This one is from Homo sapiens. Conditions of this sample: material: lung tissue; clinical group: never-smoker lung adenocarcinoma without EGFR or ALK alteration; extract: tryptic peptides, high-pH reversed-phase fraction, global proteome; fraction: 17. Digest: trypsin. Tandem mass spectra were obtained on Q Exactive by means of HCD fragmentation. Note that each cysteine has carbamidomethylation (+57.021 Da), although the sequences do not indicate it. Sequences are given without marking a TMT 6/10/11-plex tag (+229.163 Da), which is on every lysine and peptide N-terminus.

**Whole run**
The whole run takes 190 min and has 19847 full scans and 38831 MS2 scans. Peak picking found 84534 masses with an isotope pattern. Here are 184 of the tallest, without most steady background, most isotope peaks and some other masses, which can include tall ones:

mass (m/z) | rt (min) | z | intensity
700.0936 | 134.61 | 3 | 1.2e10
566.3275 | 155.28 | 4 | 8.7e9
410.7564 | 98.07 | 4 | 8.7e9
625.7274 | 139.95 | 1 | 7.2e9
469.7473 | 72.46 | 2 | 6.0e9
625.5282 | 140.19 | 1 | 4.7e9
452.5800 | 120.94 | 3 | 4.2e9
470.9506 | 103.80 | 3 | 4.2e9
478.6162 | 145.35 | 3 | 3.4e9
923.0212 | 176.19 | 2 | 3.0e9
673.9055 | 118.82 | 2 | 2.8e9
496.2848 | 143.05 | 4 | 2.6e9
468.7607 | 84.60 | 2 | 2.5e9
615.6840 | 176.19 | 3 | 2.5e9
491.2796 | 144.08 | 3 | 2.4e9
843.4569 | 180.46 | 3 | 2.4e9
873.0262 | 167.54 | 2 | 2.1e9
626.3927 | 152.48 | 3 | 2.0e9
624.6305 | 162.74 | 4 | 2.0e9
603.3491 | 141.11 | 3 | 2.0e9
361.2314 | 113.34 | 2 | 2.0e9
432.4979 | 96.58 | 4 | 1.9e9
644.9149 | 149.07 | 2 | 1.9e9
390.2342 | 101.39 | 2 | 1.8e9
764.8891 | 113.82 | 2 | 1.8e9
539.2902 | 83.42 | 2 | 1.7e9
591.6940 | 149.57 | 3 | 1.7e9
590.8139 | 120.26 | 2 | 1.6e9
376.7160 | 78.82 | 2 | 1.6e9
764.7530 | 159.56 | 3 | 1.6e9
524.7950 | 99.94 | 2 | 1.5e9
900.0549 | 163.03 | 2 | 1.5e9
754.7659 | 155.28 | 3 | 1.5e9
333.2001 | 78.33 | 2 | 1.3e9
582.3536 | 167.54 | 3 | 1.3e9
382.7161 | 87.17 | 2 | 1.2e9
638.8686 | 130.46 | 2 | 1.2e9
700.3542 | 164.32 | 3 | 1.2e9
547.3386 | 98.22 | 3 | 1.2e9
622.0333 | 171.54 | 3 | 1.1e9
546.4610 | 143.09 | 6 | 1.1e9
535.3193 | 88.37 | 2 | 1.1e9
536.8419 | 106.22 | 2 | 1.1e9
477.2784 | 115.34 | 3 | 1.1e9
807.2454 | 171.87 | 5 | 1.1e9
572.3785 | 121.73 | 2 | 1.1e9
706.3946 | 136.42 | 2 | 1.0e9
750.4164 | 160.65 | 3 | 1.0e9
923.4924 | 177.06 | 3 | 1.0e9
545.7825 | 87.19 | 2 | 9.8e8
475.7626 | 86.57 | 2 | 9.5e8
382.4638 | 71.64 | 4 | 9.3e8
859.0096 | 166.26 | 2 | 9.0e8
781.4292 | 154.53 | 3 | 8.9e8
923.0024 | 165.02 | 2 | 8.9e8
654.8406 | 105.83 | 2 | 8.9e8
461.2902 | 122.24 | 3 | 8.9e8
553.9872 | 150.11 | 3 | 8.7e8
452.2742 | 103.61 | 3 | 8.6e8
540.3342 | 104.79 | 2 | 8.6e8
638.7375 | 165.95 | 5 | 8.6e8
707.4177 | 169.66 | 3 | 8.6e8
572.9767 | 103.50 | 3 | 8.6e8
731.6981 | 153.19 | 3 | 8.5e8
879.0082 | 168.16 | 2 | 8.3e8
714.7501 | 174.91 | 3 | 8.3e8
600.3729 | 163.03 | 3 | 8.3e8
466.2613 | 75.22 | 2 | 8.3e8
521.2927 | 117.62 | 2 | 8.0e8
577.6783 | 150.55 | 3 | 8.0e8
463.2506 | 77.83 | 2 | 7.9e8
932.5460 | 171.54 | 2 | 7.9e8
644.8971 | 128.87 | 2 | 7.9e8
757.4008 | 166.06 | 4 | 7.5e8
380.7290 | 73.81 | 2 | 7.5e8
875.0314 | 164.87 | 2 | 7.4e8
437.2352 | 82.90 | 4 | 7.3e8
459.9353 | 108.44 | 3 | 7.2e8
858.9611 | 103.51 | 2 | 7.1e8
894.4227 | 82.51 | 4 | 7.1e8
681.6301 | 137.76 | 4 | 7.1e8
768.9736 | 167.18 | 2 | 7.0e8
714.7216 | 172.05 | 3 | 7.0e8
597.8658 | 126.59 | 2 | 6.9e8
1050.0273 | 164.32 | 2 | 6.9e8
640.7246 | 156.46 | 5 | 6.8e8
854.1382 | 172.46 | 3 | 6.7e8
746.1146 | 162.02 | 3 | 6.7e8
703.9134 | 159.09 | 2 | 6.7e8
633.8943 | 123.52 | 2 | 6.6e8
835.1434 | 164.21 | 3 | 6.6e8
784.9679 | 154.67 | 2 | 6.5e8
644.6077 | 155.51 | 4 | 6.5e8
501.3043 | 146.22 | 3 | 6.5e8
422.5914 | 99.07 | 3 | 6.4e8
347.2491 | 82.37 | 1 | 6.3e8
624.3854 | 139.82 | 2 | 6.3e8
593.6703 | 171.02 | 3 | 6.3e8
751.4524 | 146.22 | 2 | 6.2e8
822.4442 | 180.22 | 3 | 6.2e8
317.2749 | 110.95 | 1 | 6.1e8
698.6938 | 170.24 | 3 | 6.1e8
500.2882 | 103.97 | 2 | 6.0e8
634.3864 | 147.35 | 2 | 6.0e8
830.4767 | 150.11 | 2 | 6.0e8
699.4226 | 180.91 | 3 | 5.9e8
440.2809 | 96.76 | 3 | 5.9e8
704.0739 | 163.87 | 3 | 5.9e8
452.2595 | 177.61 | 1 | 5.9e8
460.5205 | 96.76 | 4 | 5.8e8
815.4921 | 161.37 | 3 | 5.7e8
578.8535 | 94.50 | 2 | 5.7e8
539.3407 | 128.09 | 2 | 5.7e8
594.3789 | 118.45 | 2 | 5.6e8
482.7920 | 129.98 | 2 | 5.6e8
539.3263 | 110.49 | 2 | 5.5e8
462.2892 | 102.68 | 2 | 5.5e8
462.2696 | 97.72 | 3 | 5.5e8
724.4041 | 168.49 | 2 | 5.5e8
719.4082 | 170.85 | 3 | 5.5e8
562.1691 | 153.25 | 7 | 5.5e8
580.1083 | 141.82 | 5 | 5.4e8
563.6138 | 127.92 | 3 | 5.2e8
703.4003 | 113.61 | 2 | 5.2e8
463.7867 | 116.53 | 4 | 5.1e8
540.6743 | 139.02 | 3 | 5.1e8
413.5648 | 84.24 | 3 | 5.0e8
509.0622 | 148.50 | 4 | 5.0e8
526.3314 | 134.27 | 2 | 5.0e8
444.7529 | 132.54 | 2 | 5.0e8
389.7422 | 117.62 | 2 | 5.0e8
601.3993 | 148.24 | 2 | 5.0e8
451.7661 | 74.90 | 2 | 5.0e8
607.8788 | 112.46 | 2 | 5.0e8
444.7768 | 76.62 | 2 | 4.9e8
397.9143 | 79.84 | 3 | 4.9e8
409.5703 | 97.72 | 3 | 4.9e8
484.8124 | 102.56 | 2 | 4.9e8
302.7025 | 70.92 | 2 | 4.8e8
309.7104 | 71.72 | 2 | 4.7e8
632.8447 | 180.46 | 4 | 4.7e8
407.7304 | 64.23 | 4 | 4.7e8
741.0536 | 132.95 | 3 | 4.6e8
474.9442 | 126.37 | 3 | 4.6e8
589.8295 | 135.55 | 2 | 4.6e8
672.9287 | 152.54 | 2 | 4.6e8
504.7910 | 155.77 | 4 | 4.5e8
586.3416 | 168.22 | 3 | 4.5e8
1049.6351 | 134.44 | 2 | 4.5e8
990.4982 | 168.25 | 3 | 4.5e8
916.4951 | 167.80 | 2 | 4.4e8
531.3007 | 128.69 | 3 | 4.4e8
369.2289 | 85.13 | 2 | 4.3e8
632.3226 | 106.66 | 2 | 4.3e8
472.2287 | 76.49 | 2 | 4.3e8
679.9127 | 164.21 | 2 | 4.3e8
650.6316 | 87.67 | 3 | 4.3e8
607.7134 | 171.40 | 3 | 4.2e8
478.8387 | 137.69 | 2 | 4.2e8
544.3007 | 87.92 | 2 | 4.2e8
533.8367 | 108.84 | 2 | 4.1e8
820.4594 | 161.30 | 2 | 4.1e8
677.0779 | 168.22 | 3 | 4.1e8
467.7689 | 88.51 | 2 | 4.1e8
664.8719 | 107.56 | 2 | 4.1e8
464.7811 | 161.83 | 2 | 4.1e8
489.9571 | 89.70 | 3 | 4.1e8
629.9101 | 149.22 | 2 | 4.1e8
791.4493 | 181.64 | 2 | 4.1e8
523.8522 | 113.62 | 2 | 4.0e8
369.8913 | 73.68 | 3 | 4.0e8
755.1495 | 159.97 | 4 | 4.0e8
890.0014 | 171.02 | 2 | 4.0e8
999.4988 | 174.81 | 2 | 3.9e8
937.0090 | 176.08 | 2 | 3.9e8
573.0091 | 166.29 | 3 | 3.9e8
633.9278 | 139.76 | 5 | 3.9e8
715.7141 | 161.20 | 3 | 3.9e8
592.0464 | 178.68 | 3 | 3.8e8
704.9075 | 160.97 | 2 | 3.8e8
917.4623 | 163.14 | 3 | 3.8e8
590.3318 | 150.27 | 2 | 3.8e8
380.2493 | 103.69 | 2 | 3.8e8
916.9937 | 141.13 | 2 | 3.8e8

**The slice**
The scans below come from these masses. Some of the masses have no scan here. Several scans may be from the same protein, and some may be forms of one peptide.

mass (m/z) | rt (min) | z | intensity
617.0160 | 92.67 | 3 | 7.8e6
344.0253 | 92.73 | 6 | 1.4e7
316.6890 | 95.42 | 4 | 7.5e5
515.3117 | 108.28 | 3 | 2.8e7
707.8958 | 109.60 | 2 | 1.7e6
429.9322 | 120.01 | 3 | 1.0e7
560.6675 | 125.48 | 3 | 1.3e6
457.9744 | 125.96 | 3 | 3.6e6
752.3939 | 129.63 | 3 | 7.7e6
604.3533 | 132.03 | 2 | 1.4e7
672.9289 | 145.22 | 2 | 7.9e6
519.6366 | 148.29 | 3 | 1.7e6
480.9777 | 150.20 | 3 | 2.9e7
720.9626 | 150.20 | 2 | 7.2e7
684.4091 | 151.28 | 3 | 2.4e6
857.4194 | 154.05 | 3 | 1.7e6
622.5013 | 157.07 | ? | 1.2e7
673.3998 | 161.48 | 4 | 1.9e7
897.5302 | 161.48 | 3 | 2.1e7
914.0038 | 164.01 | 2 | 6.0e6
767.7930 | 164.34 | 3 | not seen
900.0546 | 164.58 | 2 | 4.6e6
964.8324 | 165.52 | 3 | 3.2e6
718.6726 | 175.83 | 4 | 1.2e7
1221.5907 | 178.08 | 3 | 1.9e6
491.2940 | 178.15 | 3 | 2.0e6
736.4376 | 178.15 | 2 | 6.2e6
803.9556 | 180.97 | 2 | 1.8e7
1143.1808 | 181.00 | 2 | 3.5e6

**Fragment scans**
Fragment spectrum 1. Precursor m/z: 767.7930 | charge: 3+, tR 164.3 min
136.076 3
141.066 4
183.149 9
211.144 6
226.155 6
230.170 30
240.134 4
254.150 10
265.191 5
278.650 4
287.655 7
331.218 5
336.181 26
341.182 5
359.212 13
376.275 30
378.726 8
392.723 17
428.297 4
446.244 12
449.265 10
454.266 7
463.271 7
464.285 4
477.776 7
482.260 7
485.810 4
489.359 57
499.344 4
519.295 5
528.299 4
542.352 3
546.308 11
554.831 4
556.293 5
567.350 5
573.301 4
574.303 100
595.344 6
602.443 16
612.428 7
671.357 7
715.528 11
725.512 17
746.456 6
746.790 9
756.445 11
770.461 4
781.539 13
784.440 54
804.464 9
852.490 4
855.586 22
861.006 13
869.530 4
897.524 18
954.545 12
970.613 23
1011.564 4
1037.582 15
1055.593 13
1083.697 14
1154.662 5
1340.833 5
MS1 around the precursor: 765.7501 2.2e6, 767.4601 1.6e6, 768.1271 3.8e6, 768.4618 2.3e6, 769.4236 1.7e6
Leading candidate: ESQPLLGTVIDGM(ox)LLLK
Probability correct: 90%
Source protein: Liver carboxylesterase 1 (CES1, P23141)
Peak annotations:
* 376.275 = y1
* 489.359 = y2
* 602.443 = y3
* 715.528 = y4
* 359.212 = b1
* 446.244 = b2
* 574.303 = b3
* 671.357 = b4
* 784.440 = b5
* 897.524 = b6
* 954.545 = b7
* 1055.593 = b8
* 1154.662 = b9
* 855.586 = y6-CH4SO
* 970.613 = y7-CH4SO
* 1083.697 = y8-CH4SO
* 1340.833 = y11-CH4SO
* 556.293 = b3-H2O
* 1037.582 = b8-H2O
* 331.218 = a1
* 546.308 = a3
* 756.445 = a5
* 869.530 = a6
* 746.456 = prec-CH4SO^3
* 183.149 = PL-CO internal
* 211.144 = PL internal
* 230.170 = cleaved tag
* 746.790 = prec-CH4SO^3 13C

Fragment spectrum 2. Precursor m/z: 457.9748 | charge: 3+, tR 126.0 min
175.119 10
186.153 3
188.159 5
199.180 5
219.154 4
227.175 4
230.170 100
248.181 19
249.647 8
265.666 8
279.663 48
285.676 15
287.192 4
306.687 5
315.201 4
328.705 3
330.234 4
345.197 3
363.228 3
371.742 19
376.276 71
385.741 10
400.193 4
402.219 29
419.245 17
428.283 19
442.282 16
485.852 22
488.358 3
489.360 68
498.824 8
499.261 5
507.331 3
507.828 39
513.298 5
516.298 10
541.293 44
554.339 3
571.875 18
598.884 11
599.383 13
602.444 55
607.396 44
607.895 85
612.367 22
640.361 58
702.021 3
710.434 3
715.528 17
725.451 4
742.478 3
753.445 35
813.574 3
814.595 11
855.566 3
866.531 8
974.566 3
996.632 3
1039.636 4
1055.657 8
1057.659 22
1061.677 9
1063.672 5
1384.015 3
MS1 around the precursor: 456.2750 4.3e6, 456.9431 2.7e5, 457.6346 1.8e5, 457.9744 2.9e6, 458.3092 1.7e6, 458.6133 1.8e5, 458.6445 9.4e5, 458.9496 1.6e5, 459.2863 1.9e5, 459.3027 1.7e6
Leading candidate: GDRVILLK
Probability correct: 99%
Source protein: Sorbin and SH3 domain-containing protein 2 (SORBS2, O94875)
Peak annotations:
* 376.276 = y1
* 489.360 = y2
* 602.444 = y3
* 715.528 = y4
* 814.595 = y5
* 485.852 = y6^2
* 287.192 = b1
* 402.219 = b2
* 279.663 = b3^2
* 385.741 = b5^2
* 442.282 = b6^2
* 996.632 = b7
* 498.824 = b7^2
* 541.293 = b3-NH3
* 640.361 = b4-NH3
* 753.445 = b5-NH3
* 866.531 = b6-NH3
* 199.180 = IL-CO internal
* 227.175 = IL internal
* 230.170 = cleaved tag

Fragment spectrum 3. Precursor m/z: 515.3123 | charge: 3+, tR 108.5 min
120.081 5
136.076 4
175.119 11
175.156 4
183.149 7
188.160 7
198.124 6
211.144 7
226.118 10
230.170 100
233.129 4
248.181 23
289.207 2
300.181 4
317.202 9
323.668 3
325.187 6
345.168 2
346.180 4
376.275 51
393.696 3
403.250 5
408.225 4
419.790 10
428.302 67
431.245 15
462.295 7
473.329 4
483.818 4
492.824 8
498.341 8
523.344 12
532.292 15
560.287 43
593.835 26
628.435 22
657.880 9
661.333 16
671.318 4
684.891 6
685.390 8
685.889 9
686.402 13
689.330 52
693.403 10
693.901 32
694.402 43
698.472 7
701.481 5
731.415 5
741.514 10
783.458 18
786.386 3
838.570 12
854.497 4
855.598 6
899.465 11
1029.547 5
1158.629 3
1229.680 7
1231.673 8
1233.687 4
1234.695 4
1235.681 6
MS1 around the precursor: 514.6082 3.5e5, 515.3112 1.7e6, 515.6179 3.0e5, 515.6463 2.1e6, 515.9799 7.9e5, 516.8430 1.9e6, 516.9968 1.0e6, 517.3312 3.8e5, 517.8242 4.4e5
Leading candidate: SNEEPLLRK
Probability correct: 99%
Source protein: Ribonucleoside-diphosphate reductase subunit M2 B (RRM2B, Q7LG56)
Peak annotations:
* 376.275 = y1
* 855.598 = y5
* 428.302 = y5^2
* 492.824 = y6^2
* 317.202 = b1
* 431.245 = b2
* 560.287 = b3
* 689.330 = b4
* 786.386 = b5
* 899.465 = b6
* 628.435 = y3-NH3
* 741.514 = y4-NH3
* 838.570 = y5-NH3
* 419.790 = y5-NH3^2
* 483.818 = y6-H2O^2
* 671.318 = b4-H2O
* 289.207 = a1
* 403.250 = a2
* 532.292 = a3
* 661.333 = a4
* 183.149 = PL-CO internal
* 211.144 = PL internal
* 230.170 = cleaved tag

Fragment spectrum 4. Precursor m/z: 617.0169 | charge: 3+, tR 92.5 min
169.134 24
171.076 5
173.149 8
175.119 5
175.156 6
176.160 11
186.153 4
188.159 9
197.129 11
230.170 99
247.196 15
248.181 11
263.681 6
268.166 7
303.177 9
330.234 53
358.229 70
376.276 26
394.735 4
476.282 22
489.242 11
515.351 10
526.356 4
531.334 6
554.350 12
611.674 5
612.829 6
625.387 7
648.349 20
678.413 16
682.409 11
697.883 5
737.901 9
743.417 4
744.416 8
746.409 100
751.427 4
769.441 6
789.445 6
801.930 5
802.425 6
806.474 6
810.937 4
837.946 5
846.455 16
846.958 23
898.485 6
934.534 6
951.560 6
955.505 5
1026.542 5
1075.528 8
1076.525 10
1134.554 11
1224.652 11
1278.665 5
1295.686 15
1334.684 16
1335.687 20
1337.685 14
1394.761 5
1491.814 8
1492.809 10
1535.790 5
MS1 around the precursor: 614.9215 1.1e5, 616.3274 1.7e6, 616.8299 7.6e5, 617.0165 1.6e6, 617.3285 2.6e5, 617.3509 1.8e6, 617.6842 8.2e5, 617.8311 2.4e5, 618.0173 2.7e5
Leading candidate: QPVAGSEGAQYRK
Probability correct: 99%
Source protein: Testin (TES, Q9UGI8)
Peak annotations:
* 376.276 = y1
* 951.560 = y6
* 476.282 = y6^2
* 1224.652 = y9
* 612.829 = y9^2
* 1295.686 = y10
* 648.349 = y10^2
* 1394.761 = y11
* 697.883 = y11^2
* 1491.814 = y12
* 746.409 = y12^2
* 358.229 = b1
* 554.350 = b3
* 625.387 = b4
* 682.409 = b5
* 769.441 = b6
* 898.485 = b7
* 955.505 = b8
* 1026.542 = b9
* 515.351 = y2-NH3
* 678.413 = y3-NH3
* 806.474 = y4-NH3
* 934.534 = y6-NH3
* 1278.665 = y10-NH3
* 737.901 = y12-NH3^2
* 751.427 = b6-H2O
* 330.234 = a1
* 526.356 = a3
* 169.134 = PV-CO internal
* 197.129 = PV internal
* 268.166 = PVA internal
* 230.170 = cleaved tag
* 1492.809 = y12 13C

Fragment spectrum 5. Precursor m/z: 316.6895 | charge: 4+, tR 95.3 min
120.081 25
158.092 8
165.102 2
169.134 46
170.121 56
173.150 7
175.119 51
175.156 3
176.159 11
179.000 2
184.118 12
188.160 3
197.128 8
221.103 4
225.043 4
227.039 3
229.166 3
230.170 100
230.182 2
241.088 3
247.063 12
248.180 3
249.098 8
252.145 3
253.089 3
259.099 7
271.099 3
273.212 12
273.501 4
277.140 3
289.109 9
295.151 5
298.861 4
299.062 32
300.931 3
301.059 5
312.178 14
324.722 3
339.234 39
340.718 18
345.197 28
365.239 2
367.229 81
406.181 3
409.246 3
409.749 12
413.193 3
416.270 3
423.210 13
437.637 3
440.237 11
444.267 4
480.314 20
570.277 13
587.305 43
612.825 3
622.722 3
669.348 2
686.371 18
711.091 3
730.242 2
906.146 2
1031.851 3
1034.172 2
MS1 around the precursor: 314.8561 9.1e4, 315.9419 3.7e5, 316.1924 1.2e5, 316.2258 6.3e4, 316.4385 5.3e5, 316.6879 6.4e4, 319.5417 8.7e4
Leading candidate: HLPVFQHR isolated at M+1
Probability correct: 99%
Source protein: Deaminated glutathione amidase (NIT1, Q86X76)
Peak annotations:
* 175.119 = y1
* 312.178 = y2
* 440.237 = y3
* 587.305 = y4
* 686.371 = y5
* 367.229 = b1
* 184.118 = b1^2
* 480.314 = b2
* 158.092 = y1-NH3
* 295.151 = y2-NH3
* 423.210 = y3-NH3
* 570.277 = y4-NH3
* 669.348 = y5-NH3
* 339.234 = a1
* 169.134 = PV-CO internal
* 197.128 = PV internal
* 413.193 = FQH internal
* 120.081 = immonium F
* 230.170 = cleaved tag

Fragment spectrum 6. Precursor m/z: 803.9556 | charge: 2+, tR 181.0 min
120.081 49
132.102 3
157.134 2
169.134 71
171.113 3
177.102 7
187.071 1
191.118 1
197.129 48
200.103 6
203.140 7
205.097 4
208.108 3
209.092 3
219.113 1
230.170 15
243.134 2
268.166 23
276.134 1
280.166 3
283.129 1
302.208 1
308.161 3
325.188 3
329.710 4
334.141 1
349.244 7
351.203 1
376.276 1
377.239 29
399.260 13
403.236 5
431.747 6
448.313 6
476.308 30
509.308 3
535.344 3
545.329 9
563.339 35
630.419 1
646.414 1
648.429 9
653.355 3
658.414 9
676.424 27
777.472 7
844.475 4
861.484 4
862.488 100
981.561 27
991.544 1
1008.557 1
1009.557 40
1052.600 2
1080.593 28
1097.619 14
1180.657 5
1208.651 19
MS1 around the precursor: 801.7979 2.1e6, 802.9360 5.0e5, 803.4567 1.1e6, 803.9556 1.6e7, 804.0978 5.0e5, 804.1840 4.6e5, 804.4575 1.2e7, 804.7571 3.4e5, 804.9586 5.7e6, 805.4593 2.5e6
Leading candidate: FVSLEGFAQPVAI
Probability correct: 99%
Source protein: Liver carboxylesterase 1 (CES1, P23141)
Peak annotations:
* 132.102 = y1
* 203.140 = y2
* 302.208 = y3
* 399.260 = y4
* 377.239 = b1
* 476.308 = b2
* 563.339 = b3
* 676.424 = b4
* 862.488 = b6
* 1009.557 = b7
* 1080.593 = b8
* 1208.651 = b9
* 545.329 = b3-H2O
* 658.414 = b4-H2O
* 844.475 = b6-H2O
* 991.544 = b7-H2O
* 349.244 = a1
* 448.313 = a2
* 535.344 = a3
* 648.429 = a4
* 981.561 = a7
* 1052.600 = a8
* 1180.657 = a9
* 169.134 = PV-CO internal
* 171.113 = VA internal
* 177.102 = GF-CO internal
* 187.071 = EG internal
* 191.118 = FA-CO internal
* 197.129 = PV internal
* 200.103 = AQ internal
* 205.097 = GF internal
* 219.113 = FA internal
* 243.134 = LE internal
* 268.166 = PVA internal
* 276.134 = GFA internal
* 325.188 = QPV internal
* 334.141 = EGF internal
* 120.081 = immonium F
* 230.170 = cleaved tag

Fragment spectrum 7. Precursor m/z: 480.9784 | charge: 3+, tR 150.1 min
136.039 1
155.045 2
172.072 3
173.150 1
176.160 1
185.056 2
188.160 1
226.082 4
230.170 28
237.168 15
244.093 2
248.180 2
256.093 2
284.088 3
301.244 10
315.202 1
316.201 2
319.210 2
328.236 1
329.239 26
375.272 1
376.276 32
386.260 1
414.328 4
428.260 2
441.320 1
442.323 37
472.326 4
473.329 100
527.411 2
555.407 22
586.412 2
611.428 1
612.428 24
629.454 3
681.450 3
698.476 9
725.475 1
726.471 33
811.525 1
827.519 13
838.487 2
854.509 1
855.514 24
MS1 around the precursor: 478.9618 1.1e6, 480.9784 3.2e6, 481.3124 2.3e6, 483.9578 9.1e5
Leading candidate: VILGNELPK
Probability correct: 99%
Source protein: Proteasome subunit beta type-9 (PSMB9, P28065)
Peak annotations:
* 376.276 = y1
* 473.329 = y2
* 237.168 = y2^2
* 586.412 = y3
* 329.239 = b1
* 442.323 = b2
* 555.407 = b3
* 612.428 = b4
* 726.471 = b5
* 855.514 = b6
* 838.487 = b6-NH3
* 301.244 = a1
* 414.328 = a2
* 527.411 = a3
* 698.476 = a5
* 827.519 = a6
* 172.072 = GN internal
* 226.082 = NE-H2O internal
* 244.093 = NE internal
* 230.170 = cleaved tag

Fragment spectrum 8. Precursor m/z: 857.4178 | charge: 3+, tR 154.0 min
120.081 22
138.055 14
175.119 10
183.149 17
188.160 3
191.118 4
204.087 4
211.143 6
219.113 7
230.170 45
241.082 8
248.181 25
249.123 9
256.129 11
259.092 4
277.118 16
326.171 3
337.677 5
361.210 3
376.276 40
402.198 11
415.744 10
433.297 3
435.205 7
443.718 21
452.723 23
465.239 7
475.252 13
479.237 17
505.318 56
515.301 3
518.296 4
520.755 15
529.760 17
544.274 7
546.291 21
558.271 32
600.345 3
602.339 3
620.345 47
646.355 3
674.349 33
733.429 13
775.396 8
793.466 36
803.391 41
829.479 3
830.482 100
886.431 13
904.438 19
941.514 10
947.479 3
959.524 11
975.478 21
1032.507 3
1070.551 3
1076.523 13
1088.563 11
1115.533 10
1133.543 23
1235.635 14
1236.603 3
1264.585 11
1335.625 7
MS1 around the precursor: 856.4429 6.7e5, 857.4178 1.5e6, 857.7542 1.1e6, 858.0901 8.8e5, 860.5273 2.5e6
Leading candidate: MNAQETATGMAFEEPIDEK
Probability correct: 99%
Source protein: 17S U2 SnRNP complex component HTATSF1 (HTATSF1, O43719)
Peak annotations:
* 376.276 = y1
* 505.318 = y2
* 620.345 = y3
* 733.429 = y4
* 830.482 = y5
* 415.744 = y5^2
* 959.524 = y6
* 1088.563 = y7
* 1235.635 = y8
* 361.210 = b1
* 475.252 = b2
* 546.291 = b3
* 674.349 = b4
* 803.391 = b5
* 904.438 = b6
* 975.478 = b7
* 1076.523 = b8
* 1133.543 = b9
* 1264.585 = b10
* 1335.625 = b11
* 602.339 = y3-H2O
* 941.514 = y6-H2O
* 1070.551 = y7-H2O
* 886.431 = b6-H2O
* 1115.533 = b9-H2O
* 518.296 = a3
* 646.355 = a4
* 775.396 = a5
* 947.479 = a7
* 183.149 = PI-CO internal
* 191.118 = AF-CO internal
* 211.143 = PI internal
* 219.113 = AF internal
* 241.082 = EE-H2O internal
* 249.123 = FE-CO internal
* 259.092 = EE internal
* 277.118 = FE internal
* 326.171 = PID internal
* 120.081 = immonium F
* 230.170 = cleaved tag

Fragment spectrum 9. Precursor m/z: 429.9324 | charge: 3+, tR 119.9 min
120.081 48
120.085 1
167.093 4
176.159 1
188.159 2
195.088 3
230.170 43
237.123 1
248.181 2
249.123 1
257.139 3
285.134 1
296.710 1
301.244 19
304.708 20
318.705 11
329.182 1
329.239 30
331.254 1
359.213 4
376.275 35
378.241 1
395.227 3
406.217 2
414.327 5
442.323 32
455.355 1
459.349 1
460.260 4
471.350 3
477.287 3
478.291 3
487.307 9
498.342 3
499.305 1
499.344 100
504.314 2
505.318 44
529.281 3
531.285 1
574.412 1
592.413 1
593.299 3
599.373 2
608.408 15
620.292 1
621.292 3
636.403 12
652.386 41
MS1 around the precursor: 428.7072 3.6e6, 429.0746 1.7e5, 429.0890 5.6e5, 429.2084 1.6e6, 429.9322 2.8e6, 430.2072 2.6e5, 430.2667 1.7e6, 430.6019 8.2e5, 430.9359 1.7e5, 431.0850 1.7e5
Leading candidate: VLGHFEK
Probability correct: 99%
Source protein: Patatin-like phospholipase domain-containing protein 6 (PNPLA6, Q8IY17) (or a close relative)
Peak annotations:
* 376.275 = y1
* 505.318 = y2
* 652.386 = y3
* 395.227 = y4^2
* 329.239 = b1
* 442.323 = b2
* 499.344 = b3
* 636.403 = b4
* 318.705 = b4^2
* 487.307 = y2-H2O
* 301.244 = a1
* 414.327 = a2
* 471.350 = a3
* 608.408 = a4
* 167.093 = GH-CO internal
* 195.088 = GH internal
* 257.139 = HF-CO internal
* 285.134 = HF internal
* 120.081 = immonium F
* 230.170 = cleaved tag

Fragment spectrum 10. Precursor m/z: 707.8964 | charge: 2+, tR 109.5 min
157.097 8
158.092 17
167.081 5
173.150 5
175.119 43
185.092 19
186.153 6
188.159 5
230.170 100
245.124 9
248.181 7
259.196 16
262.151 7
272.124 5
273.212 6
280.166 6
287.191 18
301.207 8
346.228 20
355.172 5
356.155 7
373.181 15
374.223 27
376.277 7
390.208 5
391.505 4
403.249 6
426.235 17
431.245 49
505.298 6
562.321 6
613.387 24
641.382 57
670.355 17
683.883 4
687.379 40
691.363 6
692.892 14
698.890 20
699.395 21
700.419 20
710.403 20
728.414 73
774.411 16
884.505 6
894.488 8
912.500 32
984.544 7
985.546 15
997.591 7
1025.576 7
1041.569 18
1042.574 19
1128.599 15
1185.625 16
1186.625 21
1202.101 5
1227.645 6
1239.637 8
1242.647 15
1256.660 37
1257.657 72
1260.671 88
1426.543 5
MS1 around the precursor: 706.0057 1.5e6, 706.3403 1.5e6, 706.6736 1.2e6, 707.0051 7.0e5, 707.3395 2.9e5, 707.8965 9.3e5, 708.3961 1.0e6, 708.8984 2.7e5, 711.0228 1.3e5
Leading candidate: GSGPLSPSIQSR
Probability correct: 99%
Source protein: Receptor-type tyrosine-protein phosphatase F (PTPRF, P10586)
Peak annotations:
* 175.119 = y1
* 262.151 = y2
* 390.208 = y3
* 687.379 = y6
* 774.411 = y7
* 984.544 = y9
* 1041.569 = y10
* 1128.599 = y11
* 287.191 = b1
* 374.223 = b2
* 431.245 = b3
* 641.382 = b5
* 728.414 = b6
* 912.500 = b8
* 1025.576 = b9
* 158.092 = y1-NH3
* 245.124 = y2-NH3
* 373.181 = y3-NH3
* 670.355 = y6-NH3
* 710.403 = b6-H2O
* 894.488 = b8-H2O
* 259.196 = a1
* 346.228 = a2
* 403.249 = a3
* 613.387 = a5
* 700.419 = a6
* 884.505 = a8
* 997.591 = a9
* 698.890 = prec-H2O^2
* 157.097 = SP-CO internal
* 167.081 = SP-H2O internal
* 185.092 = SP internal
* 272.124 = SPS internal
* 426.235 = PSIQ internal
* 230.170 = cleaved tag
* 699.395 = prec-H2O^2 13C
* 1042.574 = y10 13C

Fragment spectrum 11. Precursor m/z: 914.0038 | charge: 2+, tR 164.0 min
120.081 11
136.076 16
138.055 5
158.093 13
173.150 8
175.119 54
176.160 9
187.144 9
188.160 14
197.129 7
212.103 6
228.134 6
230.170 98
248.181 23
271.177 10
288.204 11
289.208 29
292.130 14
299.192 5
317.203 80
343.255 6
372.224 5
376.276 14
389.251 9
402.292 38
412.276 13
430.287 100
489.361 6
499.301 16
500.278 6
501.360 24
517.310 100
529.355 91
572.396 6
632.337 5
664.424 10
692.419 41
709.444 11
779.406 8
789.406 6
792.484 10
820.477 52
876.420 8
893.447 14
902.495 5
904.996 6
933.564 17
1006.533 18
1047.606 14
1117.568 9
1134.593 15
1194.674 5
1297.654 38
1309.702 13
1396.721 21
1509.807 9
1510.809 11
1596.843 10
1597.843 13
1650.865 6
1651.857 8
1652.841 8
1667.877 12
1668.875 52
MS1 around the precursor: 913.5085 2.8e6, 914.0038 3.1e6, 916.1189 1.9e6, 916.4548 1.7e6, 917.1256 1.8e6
Leading candidate: SLVYQLNFDQTLR isolated at M+1
Probability correct: 99%
Source protein: Alpha-1,6-mannosyl-glycoprotein 2-beta-N-acetylglucosaminyltransferase (MGAT2, Q10469)
Peak annotations:
* 175.119 = y1
* 288.204 = y2
* 389.251 = y3
* 517.310 = y4
* 632.337 = y5
* 779.406 = y6
* 893.447 = y7
* 1006.533 = y8
* 1134.593 = y9
* 1297.654 = y10
* 1396.721 = y11
* 1509.807 = y12
* 317.203 = b1
* 430.287 = b2
* 529.355 = b3
* 692.419 = b4
* 820.477 = b5
* 933.564 = b6
* 1047.606 = b7
* 1194.674 = b8
* 1309.702 = b9
* 158.093 = y1-NH3
* 271.177 = y2-NH3
* 372.224 = y3-NH3
* 499.301 = y4-H2O
* 500.278 = y4-NH3
* 876.420 = y7-NH3
* 1117.568 = y9-NH3
* 412.276 = b2-H2O
* 289.208 = a1
* 402.292 = a2
* 501.360 = a3
* 664.424 = a4
* 792.484 = a5
* 904.996 = prec-NH3^2
* 228.134 = LN internal
* 292.130 = YQ internal
* 120.081 = immonium F
* 136.076 = immonium Y
* 230.170 = cleaved tag
* 1510.809 = y12 13C

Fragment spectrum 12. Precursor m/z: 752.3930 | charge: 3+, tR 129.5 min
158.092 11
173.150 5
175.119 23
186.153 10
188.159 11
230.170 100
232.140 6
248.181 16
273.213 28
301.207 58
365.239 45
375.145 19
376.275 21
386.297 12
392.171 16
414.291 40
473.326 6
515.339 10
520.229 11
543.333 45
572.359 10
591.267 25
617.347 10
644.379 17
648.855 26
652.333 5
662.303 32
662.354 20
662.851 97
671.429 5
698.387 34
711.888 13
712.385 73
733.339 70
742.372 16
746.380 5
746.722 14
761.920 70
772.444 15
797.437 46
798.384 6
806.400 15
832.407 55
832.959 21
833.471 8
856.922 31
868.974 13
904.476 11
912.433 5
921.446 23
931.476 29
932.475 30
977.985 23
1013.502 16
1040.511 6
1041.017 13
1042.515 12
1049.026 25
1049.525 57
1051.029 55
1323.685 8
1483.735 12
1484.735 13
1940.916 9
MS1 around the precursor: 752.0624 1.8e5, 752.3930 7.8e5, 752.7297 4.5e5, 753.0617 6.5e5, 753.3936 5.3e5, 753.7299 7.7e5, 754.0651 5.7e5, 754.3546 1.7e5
Leading candidate: ARAIETQCYVVAAAQCGR isolated at M+2
Probability correct: 90%
Source protein: Deaminated glutathione amidase (NIT1, Q86X76)
Peak annotations:
* 175.119 = y1
* 232.140 = y2
* 392.171 = y3
* 520.229 = y4
* 591.267 = y5
* 662.303 = y6
* 733.339 = y7
* 832.407 = y8
* 931.476 = y9
* 301.207 = b1
* 158.092 = y1-NH3
* 375.145 = y3-NH3
* 273.213 = a1
* 230.170 = cleaved tag
* 932.475 = y9 13C

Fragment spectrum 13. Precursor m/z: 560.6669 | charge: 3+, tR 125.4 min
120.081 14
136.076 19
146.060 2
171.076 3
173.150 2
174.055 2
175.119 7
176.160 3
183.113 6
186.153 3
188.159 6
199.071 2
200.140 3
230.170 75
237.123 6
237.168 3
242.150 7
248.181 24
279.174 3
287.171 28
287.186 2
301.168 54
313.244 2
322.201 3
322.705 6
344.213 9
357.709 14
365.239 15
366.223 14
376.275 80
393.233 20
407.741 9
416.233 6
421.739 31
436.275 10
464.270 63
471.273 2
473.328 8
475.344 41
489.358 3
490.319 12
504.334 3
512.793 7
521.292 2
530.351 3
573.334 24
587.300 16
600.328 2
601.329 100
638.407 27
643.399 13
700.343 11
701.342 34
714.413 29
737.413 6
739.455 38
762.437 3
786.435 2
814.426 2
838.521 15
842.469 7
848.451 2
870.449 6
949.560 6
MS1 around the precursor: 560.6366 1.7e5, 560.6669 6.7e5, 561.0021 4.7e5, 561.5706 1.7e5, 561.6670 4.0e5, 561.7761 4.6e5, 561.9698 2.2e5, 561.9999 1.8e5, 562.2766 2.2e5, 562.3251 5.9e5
Leading candidate: YAHIQVTYVK
Probability correct: 99%
Source protein: Dedicator of cytokinesis protein 11 (DOCK11, Q5JSL3)
Peak annotations:
* 376.275 = y1
* 475.344 = y2
* 638.407 = y3
* 739.455 = y4
* 838.521 = y5
* 393.233 = b1
* 464.270 = b2
* 601.329 = b3
* 301.168 = b3^2
* 714.413 = b4
* 357.709 = b4^2
* 842.469 = b5
* 421.739 = b5^2
* 471.273 = b6^2
* 949.560 = y6-NH3
* 512.793 = b7-H2O^2
* 365.239 = a1
* 436.275 = a2
* 573.334 = a3
* 242.150 = IQ internal
* 136.076 = immonium Y
* 230.170 = cleaved tag

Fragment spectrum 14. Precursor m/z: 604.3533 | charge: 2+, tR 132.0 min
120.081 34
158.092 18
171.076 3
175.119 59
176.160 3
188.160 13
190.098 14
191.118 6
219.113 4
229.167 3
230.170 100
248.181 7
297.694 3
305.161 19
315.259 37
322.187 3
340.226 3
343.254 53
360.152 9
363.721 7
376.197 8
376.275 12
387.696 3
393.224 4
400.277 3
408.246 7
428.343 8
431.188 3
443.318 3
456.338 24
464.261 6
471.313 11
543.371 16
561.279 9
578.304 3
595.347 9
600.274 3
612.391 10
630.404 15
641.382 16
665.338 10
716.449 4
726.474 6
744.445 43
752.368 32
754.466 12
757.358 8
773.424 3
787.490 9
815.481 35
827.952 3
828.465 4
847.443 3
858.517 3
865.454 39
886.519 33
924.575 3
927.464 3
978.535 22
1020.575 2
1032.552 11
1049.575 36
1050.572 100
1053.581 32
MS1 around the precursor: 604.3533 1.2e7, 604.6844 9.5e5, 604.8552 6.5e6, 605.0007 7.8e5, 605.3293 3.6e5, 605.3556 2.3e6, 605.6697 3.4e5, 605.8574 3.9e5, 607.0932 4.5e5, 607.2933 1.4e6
Leading candidate: LISSNAAFR
Probability correct: 99%
Source protein: Rho guanine nucleotide exchange factor 16 (ARHGEF16, Q5VV41)
Peak annotations:
* 175.119 = y1
* 322.187 = y2
* 393.224 = y3
* 464.261 = y4
* 578.304 = y5
* 665.338 = y6
* 752.368 = y7
* 865.454 = y8
* 343.254 = b1
* 456.338 = b2
* 543.371 = b3
* 630.404 = b4
* 744.445 = b5
* 815.481 = b6
* 886.519 = b7
* 158.092 = y1-NH3
* 305.161 = y2-NH3
* 376.197 = y3-NH3
* 561.279 = y5-NH3
* 847.443 = y8-H2O
* 612.391 = b4-H2O
* 315.259 = a1
* 428.343 = a2
* 716.449 = a5
* 787.490 = a6
* 595.347 = prec-H2O^2
* 191.118 = AF-CO internal
* 219.113 = AF internal
* 360.152 = SSNA internal
* 120.081 = immonium F
* 230.170 = cleaved tag

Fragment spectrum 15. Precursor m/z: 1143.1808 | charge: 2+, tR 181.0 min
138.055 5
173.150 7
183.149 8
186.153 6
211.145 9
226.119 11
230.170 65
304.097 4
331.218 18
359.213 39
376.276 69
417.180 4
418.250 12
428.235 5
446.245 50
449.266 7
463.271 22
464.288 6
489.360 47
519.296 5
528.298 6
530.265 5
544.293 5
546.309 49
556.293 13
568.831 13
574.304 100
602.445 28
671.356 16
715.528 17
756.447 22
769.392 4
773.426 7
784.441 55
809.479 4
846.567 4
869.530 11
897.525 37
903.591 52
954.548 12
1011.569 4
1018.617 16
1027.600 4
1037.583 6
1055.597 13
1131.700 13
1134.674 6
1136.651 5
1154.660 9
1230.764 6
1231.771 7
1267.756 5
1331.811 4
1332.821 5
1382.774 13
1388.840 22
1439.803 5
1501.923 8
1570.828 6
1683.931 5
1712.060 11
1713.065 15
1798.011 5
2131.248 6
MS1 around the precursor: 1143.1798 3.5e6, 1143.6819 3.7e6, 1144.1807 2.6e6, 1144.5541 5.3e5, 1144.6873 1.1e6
Compared with scan 1, the neutral mass is about 16.01 Da lighter. The peaks in common include that scan's b6, b7, b8, b9, y1, y2, y3 and y4.
Leading candidate: ESQPLLGTVIDGMLLLK
Probability correct: 99%
Source protein: Liver carboxylesterase 1 (CES1, P23141)
Peak annotations:
* 376.276 = y1
* 489.360 = y2
* 602.445 = y3
* 715.528 = y4
* 846.567 = y5
* 903.591 = y6
* 1018.617 = y7
* 1131.700 = y8
* 1230.764 = y9
* 1331.811 = y10
* 1388.840 = y11
* 1501.923 = y12
* 1712.060 = y14
* 359.213 = b1
* 446.245 = b2
* 574.304 = b3
* 671.356 = b4
* 784.441 = b5
* 897.525 = b6
* 954.548 = b7
* 1055.597 = b8
* 1154.660 = b9
* 1267.756 = b10
* 1382.774 = b11
* 1439.803 = b12
* 1570.828 = b13
* 1683.931 = b14
* 428.235 = b2-H2O
* 556.293 = b3-H2O
* 1037.583 = b8-H2O
* 1136.651 = b9-H2O
* 331.218 = a1
* 418.250 = a2
* 546.309 = a3
* 756.447 = a5
* 869.530 = a6
* 1027.600 = a8
* 1134.674 = prec-NH3^2
* 183.149 = PL-CO internal
* 211.145 = PL internal
* 226.119 = QP internal
* 304.097 = DGM internal
* 417.180 = IDGM internal
* 230.170 = cleaved tag
* 1231.771 = y9 13C
* 1332.821 = y10 13C
* 1713.065 = y14 13C

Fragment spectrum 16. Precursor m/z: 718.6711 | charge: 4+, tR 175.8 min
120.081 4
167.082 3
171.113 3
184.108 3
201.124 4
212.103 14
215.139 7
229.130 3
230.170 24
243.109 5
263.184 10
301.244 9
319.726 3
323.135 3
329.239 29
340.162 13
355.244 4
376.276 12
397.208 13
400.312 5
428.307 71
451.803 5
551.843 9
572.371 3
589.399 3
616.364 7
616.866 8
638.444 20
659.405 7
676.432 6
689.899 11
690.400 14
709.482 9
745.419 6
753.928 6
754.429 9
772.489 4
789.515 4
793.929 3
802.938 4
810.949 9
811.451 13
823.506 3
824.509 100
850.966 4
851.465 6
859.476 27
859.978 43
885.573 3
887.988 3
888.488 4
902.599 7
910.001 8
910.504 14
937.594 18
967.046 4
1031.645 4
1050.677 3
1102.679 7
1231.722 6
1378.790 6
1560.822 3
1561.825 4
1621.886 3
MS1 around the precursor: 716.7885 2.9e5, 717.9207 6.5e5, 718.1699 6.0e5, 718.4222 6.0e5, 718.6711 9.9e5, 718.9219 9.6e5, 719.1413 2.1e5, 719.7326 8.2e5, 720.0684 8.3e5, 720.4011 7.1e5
Leading candidate: VVPLADIITPNQFEAELLSGRK isolated at M+3
Probability correct: 98%
Source protein: Pyridoxal kinase (PDXK, O00764)
Peak annotations:
* 376.276 = y1
* 589.399 = y3
* 676.432 = y4
* 789.515 = y5
* 902.599 = y6
* 451.803 = y6^2
* 1031.645 = y7
* 1102.679 = y8
* 551.843 = y8^2
* 1231.722 = y9
* 616.364 = y9^2
* 1378.790 = y10
* 689.899 = y10^2
* 753.928 = y11^2
* 810.949 = y12^2
* 859.476 = y13^2
* 910.001 = y14^2
* 329.239 = b1
* 428.307 = b2
* 638.444 = b4
* 709.482 = b5
* 824.509 = b6
* 937.594 = b7
* 1050.677 = b8
* 572.371 = y3-NH3
* 659.405 = y4-NH3
* 772.489 = y5-NH3
* 885.573 = y6-NH3
* 745.419 = y11-NH3^2
* 850.966 = y13-NH3^2
* 301.244 = a1
* 400.312 = a2
* 184.108 = PN-CO internal
* 201.124 = LS internal
* 212.103 = PN internal
* 215.139 = IT internal
* 243.109 = NQ internal
* 340.162 = PNQ internal
* 397.208 = PLAD internal
* 120.081 = immonium F
* 230.170 = cleaved tag
* 616.866 = y9^2 13C
* 690.400 = y10^2 13C
* 754.429 = y11^2 13C
* 811.451 = y12^2 13C
* 851.465 = y13-NH3^2 13C
* 859.978 = y13^2 13C
* 910.504 = y14^2 13C

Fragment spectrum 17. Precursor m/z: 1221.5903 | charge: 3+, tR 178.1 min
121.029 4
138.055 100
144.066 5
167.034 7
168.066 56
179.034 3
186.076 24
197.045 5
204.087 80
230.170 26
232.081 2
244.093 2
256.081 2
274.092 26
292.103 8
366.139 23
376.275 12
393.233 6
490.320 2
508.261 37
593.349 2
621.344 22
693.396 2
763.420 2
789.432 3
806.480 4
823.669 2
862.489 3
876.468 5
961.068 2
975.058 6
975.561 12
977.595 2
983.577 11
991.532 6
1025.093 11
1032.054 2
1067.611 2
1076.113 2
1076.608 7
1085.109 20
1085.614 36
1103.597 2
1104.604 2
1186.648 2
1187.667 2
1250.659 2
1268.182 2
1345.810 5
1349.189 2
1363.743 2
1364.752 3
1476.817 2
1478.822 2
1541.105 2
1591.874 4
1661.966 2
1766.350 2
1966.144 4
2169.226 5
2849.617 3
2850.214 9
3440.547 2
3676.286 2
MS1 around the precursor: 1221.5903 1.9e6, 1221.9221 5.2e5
Leading candidate: YDLPASINFILNK carrying about 1696 Da of N-glycan of unsettled composition, taking the precursor as the M+1 isotope peak
Probability correct: 90%
Source protein: Lysosomal acid lipase/cholesteryl ester hydrolase (LIPA, P38571)
Peak annotations:
* 376.275 = y1
* 490.320 = y2
* 977.595 = y6
* 1345.810 = y10
* 393.233 = b1
* 508.261 = b2
* 621.344 = b3
* 789.432 = b5
* 876.468 = b6
* 1103.597 = b8
* 1250.659 = b9
* 1363.743 = b10
* 1476.817 = b11
* 593.349 = a3
* 138.055 = ox HexNAc fragment
* 144.066 = ox HexNAc fragment
* 168.066 = ox HexNAc-2H2O
* 186.076 = ox HexNAc-H2O
* 204.087 = ox HexNAc
* 366.139 = ox HexHexNAc
* 983.577 = Y0^2
* 1085.109 = Y1^2
* 1186.648 = Y2^2
* 1966.144 = Y0
* 2169.226 = Y1
* 230.170 = cleaved tag
* 1085.614 = Y1^2 13C
* 1104.604 = b8 13C
* 1364.752 = b10 13C

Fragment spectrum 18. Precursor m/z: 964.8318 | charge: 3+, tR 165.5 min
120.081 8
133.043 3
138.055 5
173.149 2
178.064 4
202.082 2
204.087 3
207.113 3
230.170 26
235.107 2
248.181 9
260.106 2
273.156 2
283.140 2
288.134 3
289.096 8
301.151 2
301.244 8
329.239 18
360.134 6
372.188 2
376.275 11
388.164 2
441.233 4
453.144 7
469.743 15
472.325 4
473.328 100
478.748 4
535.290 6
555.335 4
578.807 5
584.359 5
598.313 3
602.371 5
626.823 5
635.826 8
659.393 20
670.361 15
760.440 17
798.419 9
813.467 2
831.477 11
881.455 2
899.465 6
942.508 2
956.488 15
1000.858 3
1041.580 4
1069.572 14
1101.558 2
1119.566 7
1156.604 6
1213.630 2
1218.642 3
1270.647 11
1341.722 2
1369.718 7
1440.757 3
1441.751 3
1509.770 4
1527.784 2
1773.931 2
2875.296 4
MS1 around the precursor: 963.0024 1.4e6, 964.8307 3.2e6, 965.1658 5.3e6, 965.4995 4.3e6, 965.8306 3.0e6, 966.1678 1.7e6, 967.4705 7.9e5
Leading candidate: VPEDQTGLSGGVASFVCQATGEPK
Probability correct: 99%
Source protein: Receptor-type tyrosine-protein phosphatase F (PTPRF, P10586)
Peak annotations:
* 376.275 = y1
* 473.328 = y2
* 602.371 = y3
* 659.393 = y4
* 760.440 = y5
* 831.477 = y6
* 1119.566 = y8
* 1218.642 = y9
* 329.239 = b1
* 555.335 = b3
* 670.361 = b4
* 798.419 = b5
* 899.465 = b6
* 956.488 = b7
* 1069.572 = b8
* 1156.604 = b9
* 1213.630 = b10
* 1270.647 = b11
* 1369.718 = b12
* 1440.757 = b13
* 1527.784 = b14
* 1773.931 = b16
* 584.359 = y3-H2O
* 813.467 = y6-H2O
* 942.508 = y7-NH3
* 1101.558 = y8-H2O
* 881.455 = b6-H2O
* 1509.770 = b14-H2O
* 301.244 = a1
* 1041.580 = a8
* 1341.722 = a12
* 202.082 = SGG internal
* 207.113 = SF-CO internal
* 235.107 = SF internal
* 260.106 = VC internal
* 283.140 = QAT-H2O internal
* 289.096 = CQ internal
* 301.151 = QAT internal
* 360.134 = CQA internal
* 388.164 = VCQ internal
* 120.081 = immonium F
* 133.043 = immonium C(cam)
* 230.170 = cleaved tag
* 1441.751 = b13 13C

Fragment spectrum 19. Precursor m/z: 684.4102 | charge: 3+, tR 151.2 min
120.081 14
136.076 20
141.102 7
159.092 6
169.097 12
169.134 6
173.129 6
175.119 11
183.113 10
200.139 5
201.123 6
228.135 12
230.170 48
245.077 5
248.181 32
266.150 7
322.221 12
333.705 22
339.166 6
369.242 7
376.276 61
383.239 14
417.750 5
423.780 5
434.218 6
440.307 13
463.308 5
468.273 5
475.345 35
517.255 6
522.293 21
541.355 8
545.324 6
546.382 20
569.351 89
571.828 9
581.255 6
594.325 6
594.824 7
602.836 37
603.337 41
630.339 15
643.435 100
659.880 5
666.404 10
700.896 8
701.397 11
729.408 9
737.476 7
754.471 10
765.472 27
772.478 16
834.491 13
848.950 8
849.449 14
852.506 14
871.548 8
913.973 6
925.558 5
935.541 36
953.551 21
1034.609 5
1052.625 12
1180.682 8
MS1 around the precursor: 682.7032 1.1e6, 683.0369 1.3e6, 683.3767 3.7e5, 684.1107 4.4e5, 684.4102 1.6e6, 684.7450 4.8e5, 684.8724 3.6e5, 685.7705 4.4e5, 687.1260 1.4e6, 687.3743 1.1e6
Leading candidate: PLEPVSTVQVEPAVK
Probability correct: 99%
Source protein: Protein PRRC2C (PRRC2C, Q9Y520)
Peak annotations:
* 376.276 = y1
* 475.345 = y2
* 546.382 = y3
* 643.435 = y4
* 322.221 = y4^2
* 772.478 = y5
* 871.548 = y6
* 440.307 = b2
* 569.351 = b3
* 666.404 = b4
* 765.472 = b5
* 852.506 = b6
* 953.551 = b7
* 1052.625 = b8
* 1180.682 = b9
* 754.471 = y5-H2O
* 834.491 = b6-H2O
* 935.541 = b7-H2O
* 1034.609 = b8-H2O
* 541.355 = a3
* 737.476 = a5
* 925.558 = a7
* 141.102 = PA-CO internal
* 169.097 = PA internal
* 173.129 = TV-CO internal
* 183.113 = TV-H2O internal
* 200.139 = VQ-CO internal
* 201.123 = TV internal
* 228.135 = VQ internal
* 230.170 = cleaved tag

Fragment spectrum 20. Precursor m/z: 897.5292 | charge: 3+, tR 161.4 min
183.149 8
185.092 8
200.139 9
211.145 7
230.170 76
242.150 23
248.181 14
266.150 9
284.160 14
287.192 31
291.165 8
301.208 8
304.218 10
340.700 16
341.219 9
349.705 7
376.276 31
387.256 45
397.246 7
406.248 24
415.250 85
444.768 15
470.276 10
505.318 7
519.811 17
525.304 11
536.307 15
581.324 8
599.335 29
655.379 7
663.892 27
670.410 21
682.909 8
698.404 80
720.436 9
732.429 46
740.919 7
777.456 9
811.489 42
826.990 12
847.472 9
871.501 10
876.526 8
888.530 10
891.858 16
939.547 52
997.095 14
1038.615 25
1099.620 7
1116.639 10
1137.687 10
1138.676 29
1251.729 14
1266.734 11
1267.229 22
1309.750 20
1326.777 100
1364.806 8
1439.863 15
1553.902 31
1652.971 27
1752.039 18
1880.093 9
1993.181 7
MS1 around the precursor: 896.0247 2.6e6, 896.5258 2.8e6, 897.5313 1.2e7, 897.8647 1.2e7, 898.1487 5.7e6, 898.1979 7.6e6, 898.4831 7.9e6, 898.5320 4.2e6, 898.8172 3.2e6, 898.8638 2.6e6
Leading candidate: GQPSVLQVVNLPIVERPVCK
Probability correct: 99%
Source protein: Prothrombin (F2, P00734)
Peak annotations:
* 376.276 = y1
* 536.307 = y2
* 732.429 = y4
* 888.530 = y5
* 444.768 = y5^2
* 1116.639 = y7
* 1326.777 = y9
* 663.892 = y9^2
* 1439.863 = y10
* 720.436 = y10^2
* 1553.902 = y11
* 777.456 = y11^2
* 1652.971 = y12
* 826.990 = y12^2
* 1752.039 = y13
* 876.526 = y13^2
* 1880.093 = y14
* 1993.181 = y15
* 997.095 = y15^2
* 1138.676 = y18^2
* 287.192 = b1
* 415.250 = b2
* 599.335 = b4
* 698.404 = b5
* 811.489 = b6
* 939.547 = b7
* 1038.615 = b8
* 1137.687 = b9
* 1251.729 = b10
* 1364.806 = b11
* 871.501 = y5-NH3
* 1099.620 = y7-NH3
* 1309.750 = y9-NH3
* 655.379 = y9-NH3^2
* 581.324 = b4-H2O
* 387.256 = a2
* 670.410 = a5
* 891.858 = prec-NH3^3
* 183.149 = LP-CO internal
* 185.092 = PS internal
* 211.145 = LP internal
* 242.150 = LQ internal
* 266.150 = PSV-H2O internal
* 284.160 = PSV internal
* 341.219 = VLQ internal
* 397.246 = PSVL internal
* 525.304 = PSVLQ internal
* 230.170 = cleaved tag

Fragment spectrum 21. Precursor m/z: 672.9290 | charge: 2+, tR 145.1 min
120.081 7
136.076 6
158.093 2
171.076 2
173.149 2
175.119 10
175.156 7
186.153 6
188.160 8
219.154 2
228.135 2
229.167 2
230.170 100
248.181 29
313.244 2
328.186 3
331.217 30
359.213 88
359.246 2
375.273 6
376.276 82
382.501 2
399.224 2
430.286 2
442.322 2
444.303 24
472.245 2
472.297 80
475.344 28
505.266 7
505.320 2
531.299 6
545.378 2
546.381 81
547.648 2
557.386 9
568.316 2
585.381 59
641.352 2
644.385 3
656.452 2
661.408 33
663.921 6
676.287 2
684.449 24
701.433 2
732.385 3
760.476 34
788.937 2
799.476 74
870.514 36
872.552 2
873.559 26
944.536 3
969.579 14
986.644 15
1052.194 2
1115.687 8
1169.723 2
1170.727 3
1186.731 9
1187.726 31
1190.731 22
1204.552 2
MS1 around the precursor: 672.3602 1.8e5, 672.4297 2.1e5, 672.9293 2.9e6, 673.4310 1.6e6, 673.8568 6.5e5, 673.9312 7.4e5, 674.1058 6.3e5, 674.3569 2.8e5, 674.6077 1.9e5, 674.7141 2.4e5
Leading candidate: EIIVDAVK
Probability correct: 99%
Source protein: Ribonucleoside-diphosphate reductase subunit M2 B (RRM2B, Q7LG56)
Peak annotations:
* 376.276 = y1
* 475.344 = y2
* 546.381 = y3
* 661.408 = y4
* 760.476 = y5
* 873.559 = y6
* 986.644 = y7
* 359.213 = b1
* 472.297 = b2
* 585.381 = b3
* 684.449 = b4
* 799.476 = b5
* 870.514 = b6
* 969.579 = b7
* 359.246 = y1-NH3
* 644.385 = y4-NH3
* 331.217 = a1
* 444.303 = a2
* 557.386 = a3
* 656.452 = a4
* 663.921 = prec-H2O^2
* 328.186 = IVD internal
* 399.224 = IVDA internal
* 230.170 = cleaved tag

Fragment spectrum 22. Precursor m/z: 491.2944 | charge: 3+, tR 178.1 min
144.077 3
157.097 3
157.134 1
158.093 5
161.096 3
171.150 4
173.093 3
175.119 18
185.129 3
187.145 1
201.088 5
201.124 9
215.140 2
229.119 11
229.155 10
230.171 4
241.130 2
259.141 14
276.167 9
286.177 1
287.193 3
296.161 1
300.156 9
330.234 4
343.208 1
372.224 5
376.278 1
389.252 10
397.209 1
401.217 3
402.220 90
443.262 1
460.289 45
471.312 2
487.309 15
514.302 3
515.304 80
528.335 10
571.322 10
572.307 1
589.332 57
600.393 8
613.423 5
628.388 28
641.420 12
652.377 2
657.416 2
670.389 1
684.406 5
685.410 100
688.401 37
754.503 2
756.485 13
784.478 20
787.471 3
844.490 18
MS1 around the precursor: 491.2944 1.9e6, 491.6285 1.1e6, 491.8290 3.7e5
Leading candidate: GDLIGVVEALTR
Probability correct: 99%
Source protein: Patatin-like phospholipase domain-containing protein 6 (PNPLA6, Q8IY17)
Peak annotations:
* 175.119 = y1
* 276.167 = y2
* 389.252 = y3
* 460.289 = y4
* 589.332 = y5
* 688.401 = y6
* 787.471 = y7
* 844.490 = y8
* 287.193 = b1
* 402.220 = b2
* 515.304 = b3
* 628.388 = b4
* 685.410 = b5
* 784.478 = b6
* 158.093 = y1-NH3
* 259.141 = y2-NH3
* 372.224 = y3-NH3
* 443.262 = y4-NH3
* 571.322 = y5-H2O
* 572.307 = y5-NH3
* 670.389 = y6-H2O
* 487.309 = a3
* 600.393 = a4
* 657.416 = a5
* 756.485 = a6
* 157.097 = GV internal
* 157.134 = AL-CO internal
* 173.093 = EA-CO internal
* 185.129 = AL internal
* 187.145 = LT-CO internal
* 201.088 = EA internal
* 201.124 = DL-CO internal
* 215.140 = LT internal
* 229.119 = DL internal
* 286.177 = ALT internal
* 300.156 = VEA internal
* 230.171 = cleaved tag

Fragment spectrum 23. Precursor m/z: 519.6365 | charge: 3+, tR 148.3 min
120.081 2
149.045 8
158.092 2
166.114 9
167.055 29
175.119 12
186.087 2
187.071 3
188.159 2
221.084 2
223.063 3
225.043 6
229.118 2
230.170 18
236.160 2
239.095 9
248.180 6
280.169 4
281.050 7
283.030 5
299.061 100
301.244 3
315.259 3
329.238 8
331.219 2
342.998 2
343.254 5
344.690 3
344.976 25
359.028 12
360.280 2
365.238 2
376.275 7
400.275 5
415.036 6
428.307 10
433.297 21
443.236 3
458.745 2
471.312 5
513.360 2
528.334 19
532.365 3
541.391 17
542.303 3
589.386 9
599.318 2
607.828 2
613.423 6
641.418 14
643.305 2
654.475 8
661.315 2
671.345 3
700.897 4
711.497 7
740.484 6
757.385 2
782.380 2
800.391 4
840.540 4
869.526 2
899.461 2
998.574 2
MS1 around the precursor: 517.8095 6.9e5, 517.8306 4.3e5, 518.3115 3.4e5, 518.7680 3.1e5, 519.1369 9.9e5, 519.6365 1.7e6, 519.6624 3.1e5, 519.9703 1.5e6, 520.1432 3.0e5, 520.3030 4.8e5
Leading candidate: LQGLVEEVERR
Probability correct: 99%
Source protein: HAUS augmin-like complex subunit 5 (HAUS5, O94927)
Peak annotations:
* 175.119 = y1
* 331.219 = y2
* 166.114 = y2^2
* 280.169 = y4^2
* 344.690 = y5^2
* 458.745 = y7^2
* 607.828 = y10^2
* 343.254 = b1
* 471.312 = b2
* 528.334 = b3
* 641.418 = b4
* 740.484 = b5
* 869.526 = b6
* 998.574 = b7
* 158.092 = y1-NH3
* 443.236 = y3-NH3
* 542.303 = y4-NH3
* 671.345 = y5-NH3
* 800.391 = y6-NH3
* 899.461 = y7-NH3
* 599.318 = y10-NH3^2
* 315.259 = a1
* 613.423 = a4
* 230.170 = cleaved tag

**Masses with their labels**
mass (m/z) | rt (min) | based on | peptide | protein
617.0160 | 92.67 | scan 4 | QPVAGSEGAQYRK | TES
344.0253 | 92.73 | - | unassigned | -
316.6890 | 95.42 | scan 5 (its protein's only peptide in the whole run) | HLPVFQHR isolated at M+1 | NIT1 (rests on one peptide)
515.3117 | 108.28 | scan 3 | SNEEPLLRK | RRM2B
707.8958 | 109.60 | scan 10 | GSGPLSPSIQSR | PTPRF
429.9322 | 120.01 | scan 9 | VLGHFEK | PNPLA6 (or a close relative)
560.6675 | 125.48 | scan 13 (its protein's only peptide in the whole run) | YAHIQVTYVK | DOCK11 (rests on one peptide)
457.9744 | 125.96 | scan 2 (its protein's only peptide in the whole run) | GDRVILLK | SORBS2 (rests on one peptide)
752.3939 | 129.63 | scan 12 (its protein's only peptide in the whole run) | ARAIETQCYVVAAAQCGR isolated at M+2 | NIT1 (rests on one peptide)
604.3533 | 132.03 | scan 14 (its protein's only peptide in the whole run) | LISSNAAFR | ARHGEF16 (rests on one peptide)
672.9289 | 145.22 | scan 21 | EIIVDAVK | RRM2B
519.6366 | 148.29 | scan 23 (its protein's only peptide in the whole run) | LQGLVEEVERR | HAUS5 (rests on one peptide)
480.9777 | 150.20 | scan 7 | VILGNELPK | PSMB9
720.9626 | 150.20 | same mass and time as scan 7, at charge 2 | VILGNELPK | PSMB9
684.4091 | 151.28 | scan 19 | PLEPVSTVQVEPAVK | PRRC2C
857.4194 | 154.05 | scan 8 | MNAQETATGMAFEEPIDEK | HTATSF1
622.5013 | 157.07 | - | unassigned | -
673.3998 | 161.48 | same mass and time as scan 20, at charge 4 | GQPSVLQVVNLPIVERPVCK | F2
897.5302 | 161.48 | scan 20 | GQPSVLQVVNLPIVERPVCK | F2
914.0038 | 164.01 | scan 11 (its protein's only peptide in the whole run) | SLVYQLNFDQTLR isolated at M+1 | MGAT2 (rests on one peptide)
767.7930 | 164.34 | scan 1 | ESQPLLGTVIDGM(ox)LLLK | CES1
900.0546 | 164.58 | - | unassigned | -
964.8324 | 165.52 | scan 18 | VPEDQTGLSGGVASFVCQATGEPK | PTPRF
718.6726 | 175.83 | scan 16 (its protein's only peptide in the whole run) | VVPLADIITPNQFEAELLSGRK isolated at M+3 | PDXK (rests on one peptide)
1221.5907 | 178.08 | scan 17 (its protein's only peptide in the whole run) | YDLPASINFILNK, glycosylated (about 1696 Da of glycan, composition uncertain), taking the precursor as the M+1 isotope peak | LIPA (rests on one peptide)
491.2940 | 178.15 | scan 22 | GDLIGVVEALTR | PNPLA6
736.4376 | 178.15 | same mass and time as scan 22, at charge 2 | GDLIGVVEALTR | PNPLA6
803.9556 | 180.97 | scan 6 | FVSLEGFAQPVAI | CES1
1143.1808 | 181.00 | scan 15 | ESQPLLGTVIDGMLLLK | CES1

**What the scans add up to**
- Scans 1, 6 and 15: 2 peptides of Liver carboxylesterase 1 (CES1, P23141). These scans cover residues 37-49 and 314-330 of its 567 residues.
- Scans 3 and 21: 2 peptides of Ribonucleoside-diphosphate reductase subunit M2 B (RRM2B, Q7LG56). These scans cover residues 29-37 and 253-260 of its 351 residues.
- Scans 5 and 12: 2 peptides of Deaminated glutathione amidase (NIT1, Q86X76). These scans cover residues 244-261 and 307-314 of its 327 residues.
- Scans 9 and 22: 2 peptides of Patatin-like phospholipase domain-containing protein 6 (PNPLA6, Q8IY17). These scans cover residues 195-201 and 694-705 of its 1375 residues. 1 of the peptides could also come from a close relative.
- Scans 10 and 18: 2 peptides of Receptor-type tyrosine-protein phosphatase F (PTPRF, P10586). These scans cover residues 38-61 and 995-1006 of its 1907 residues.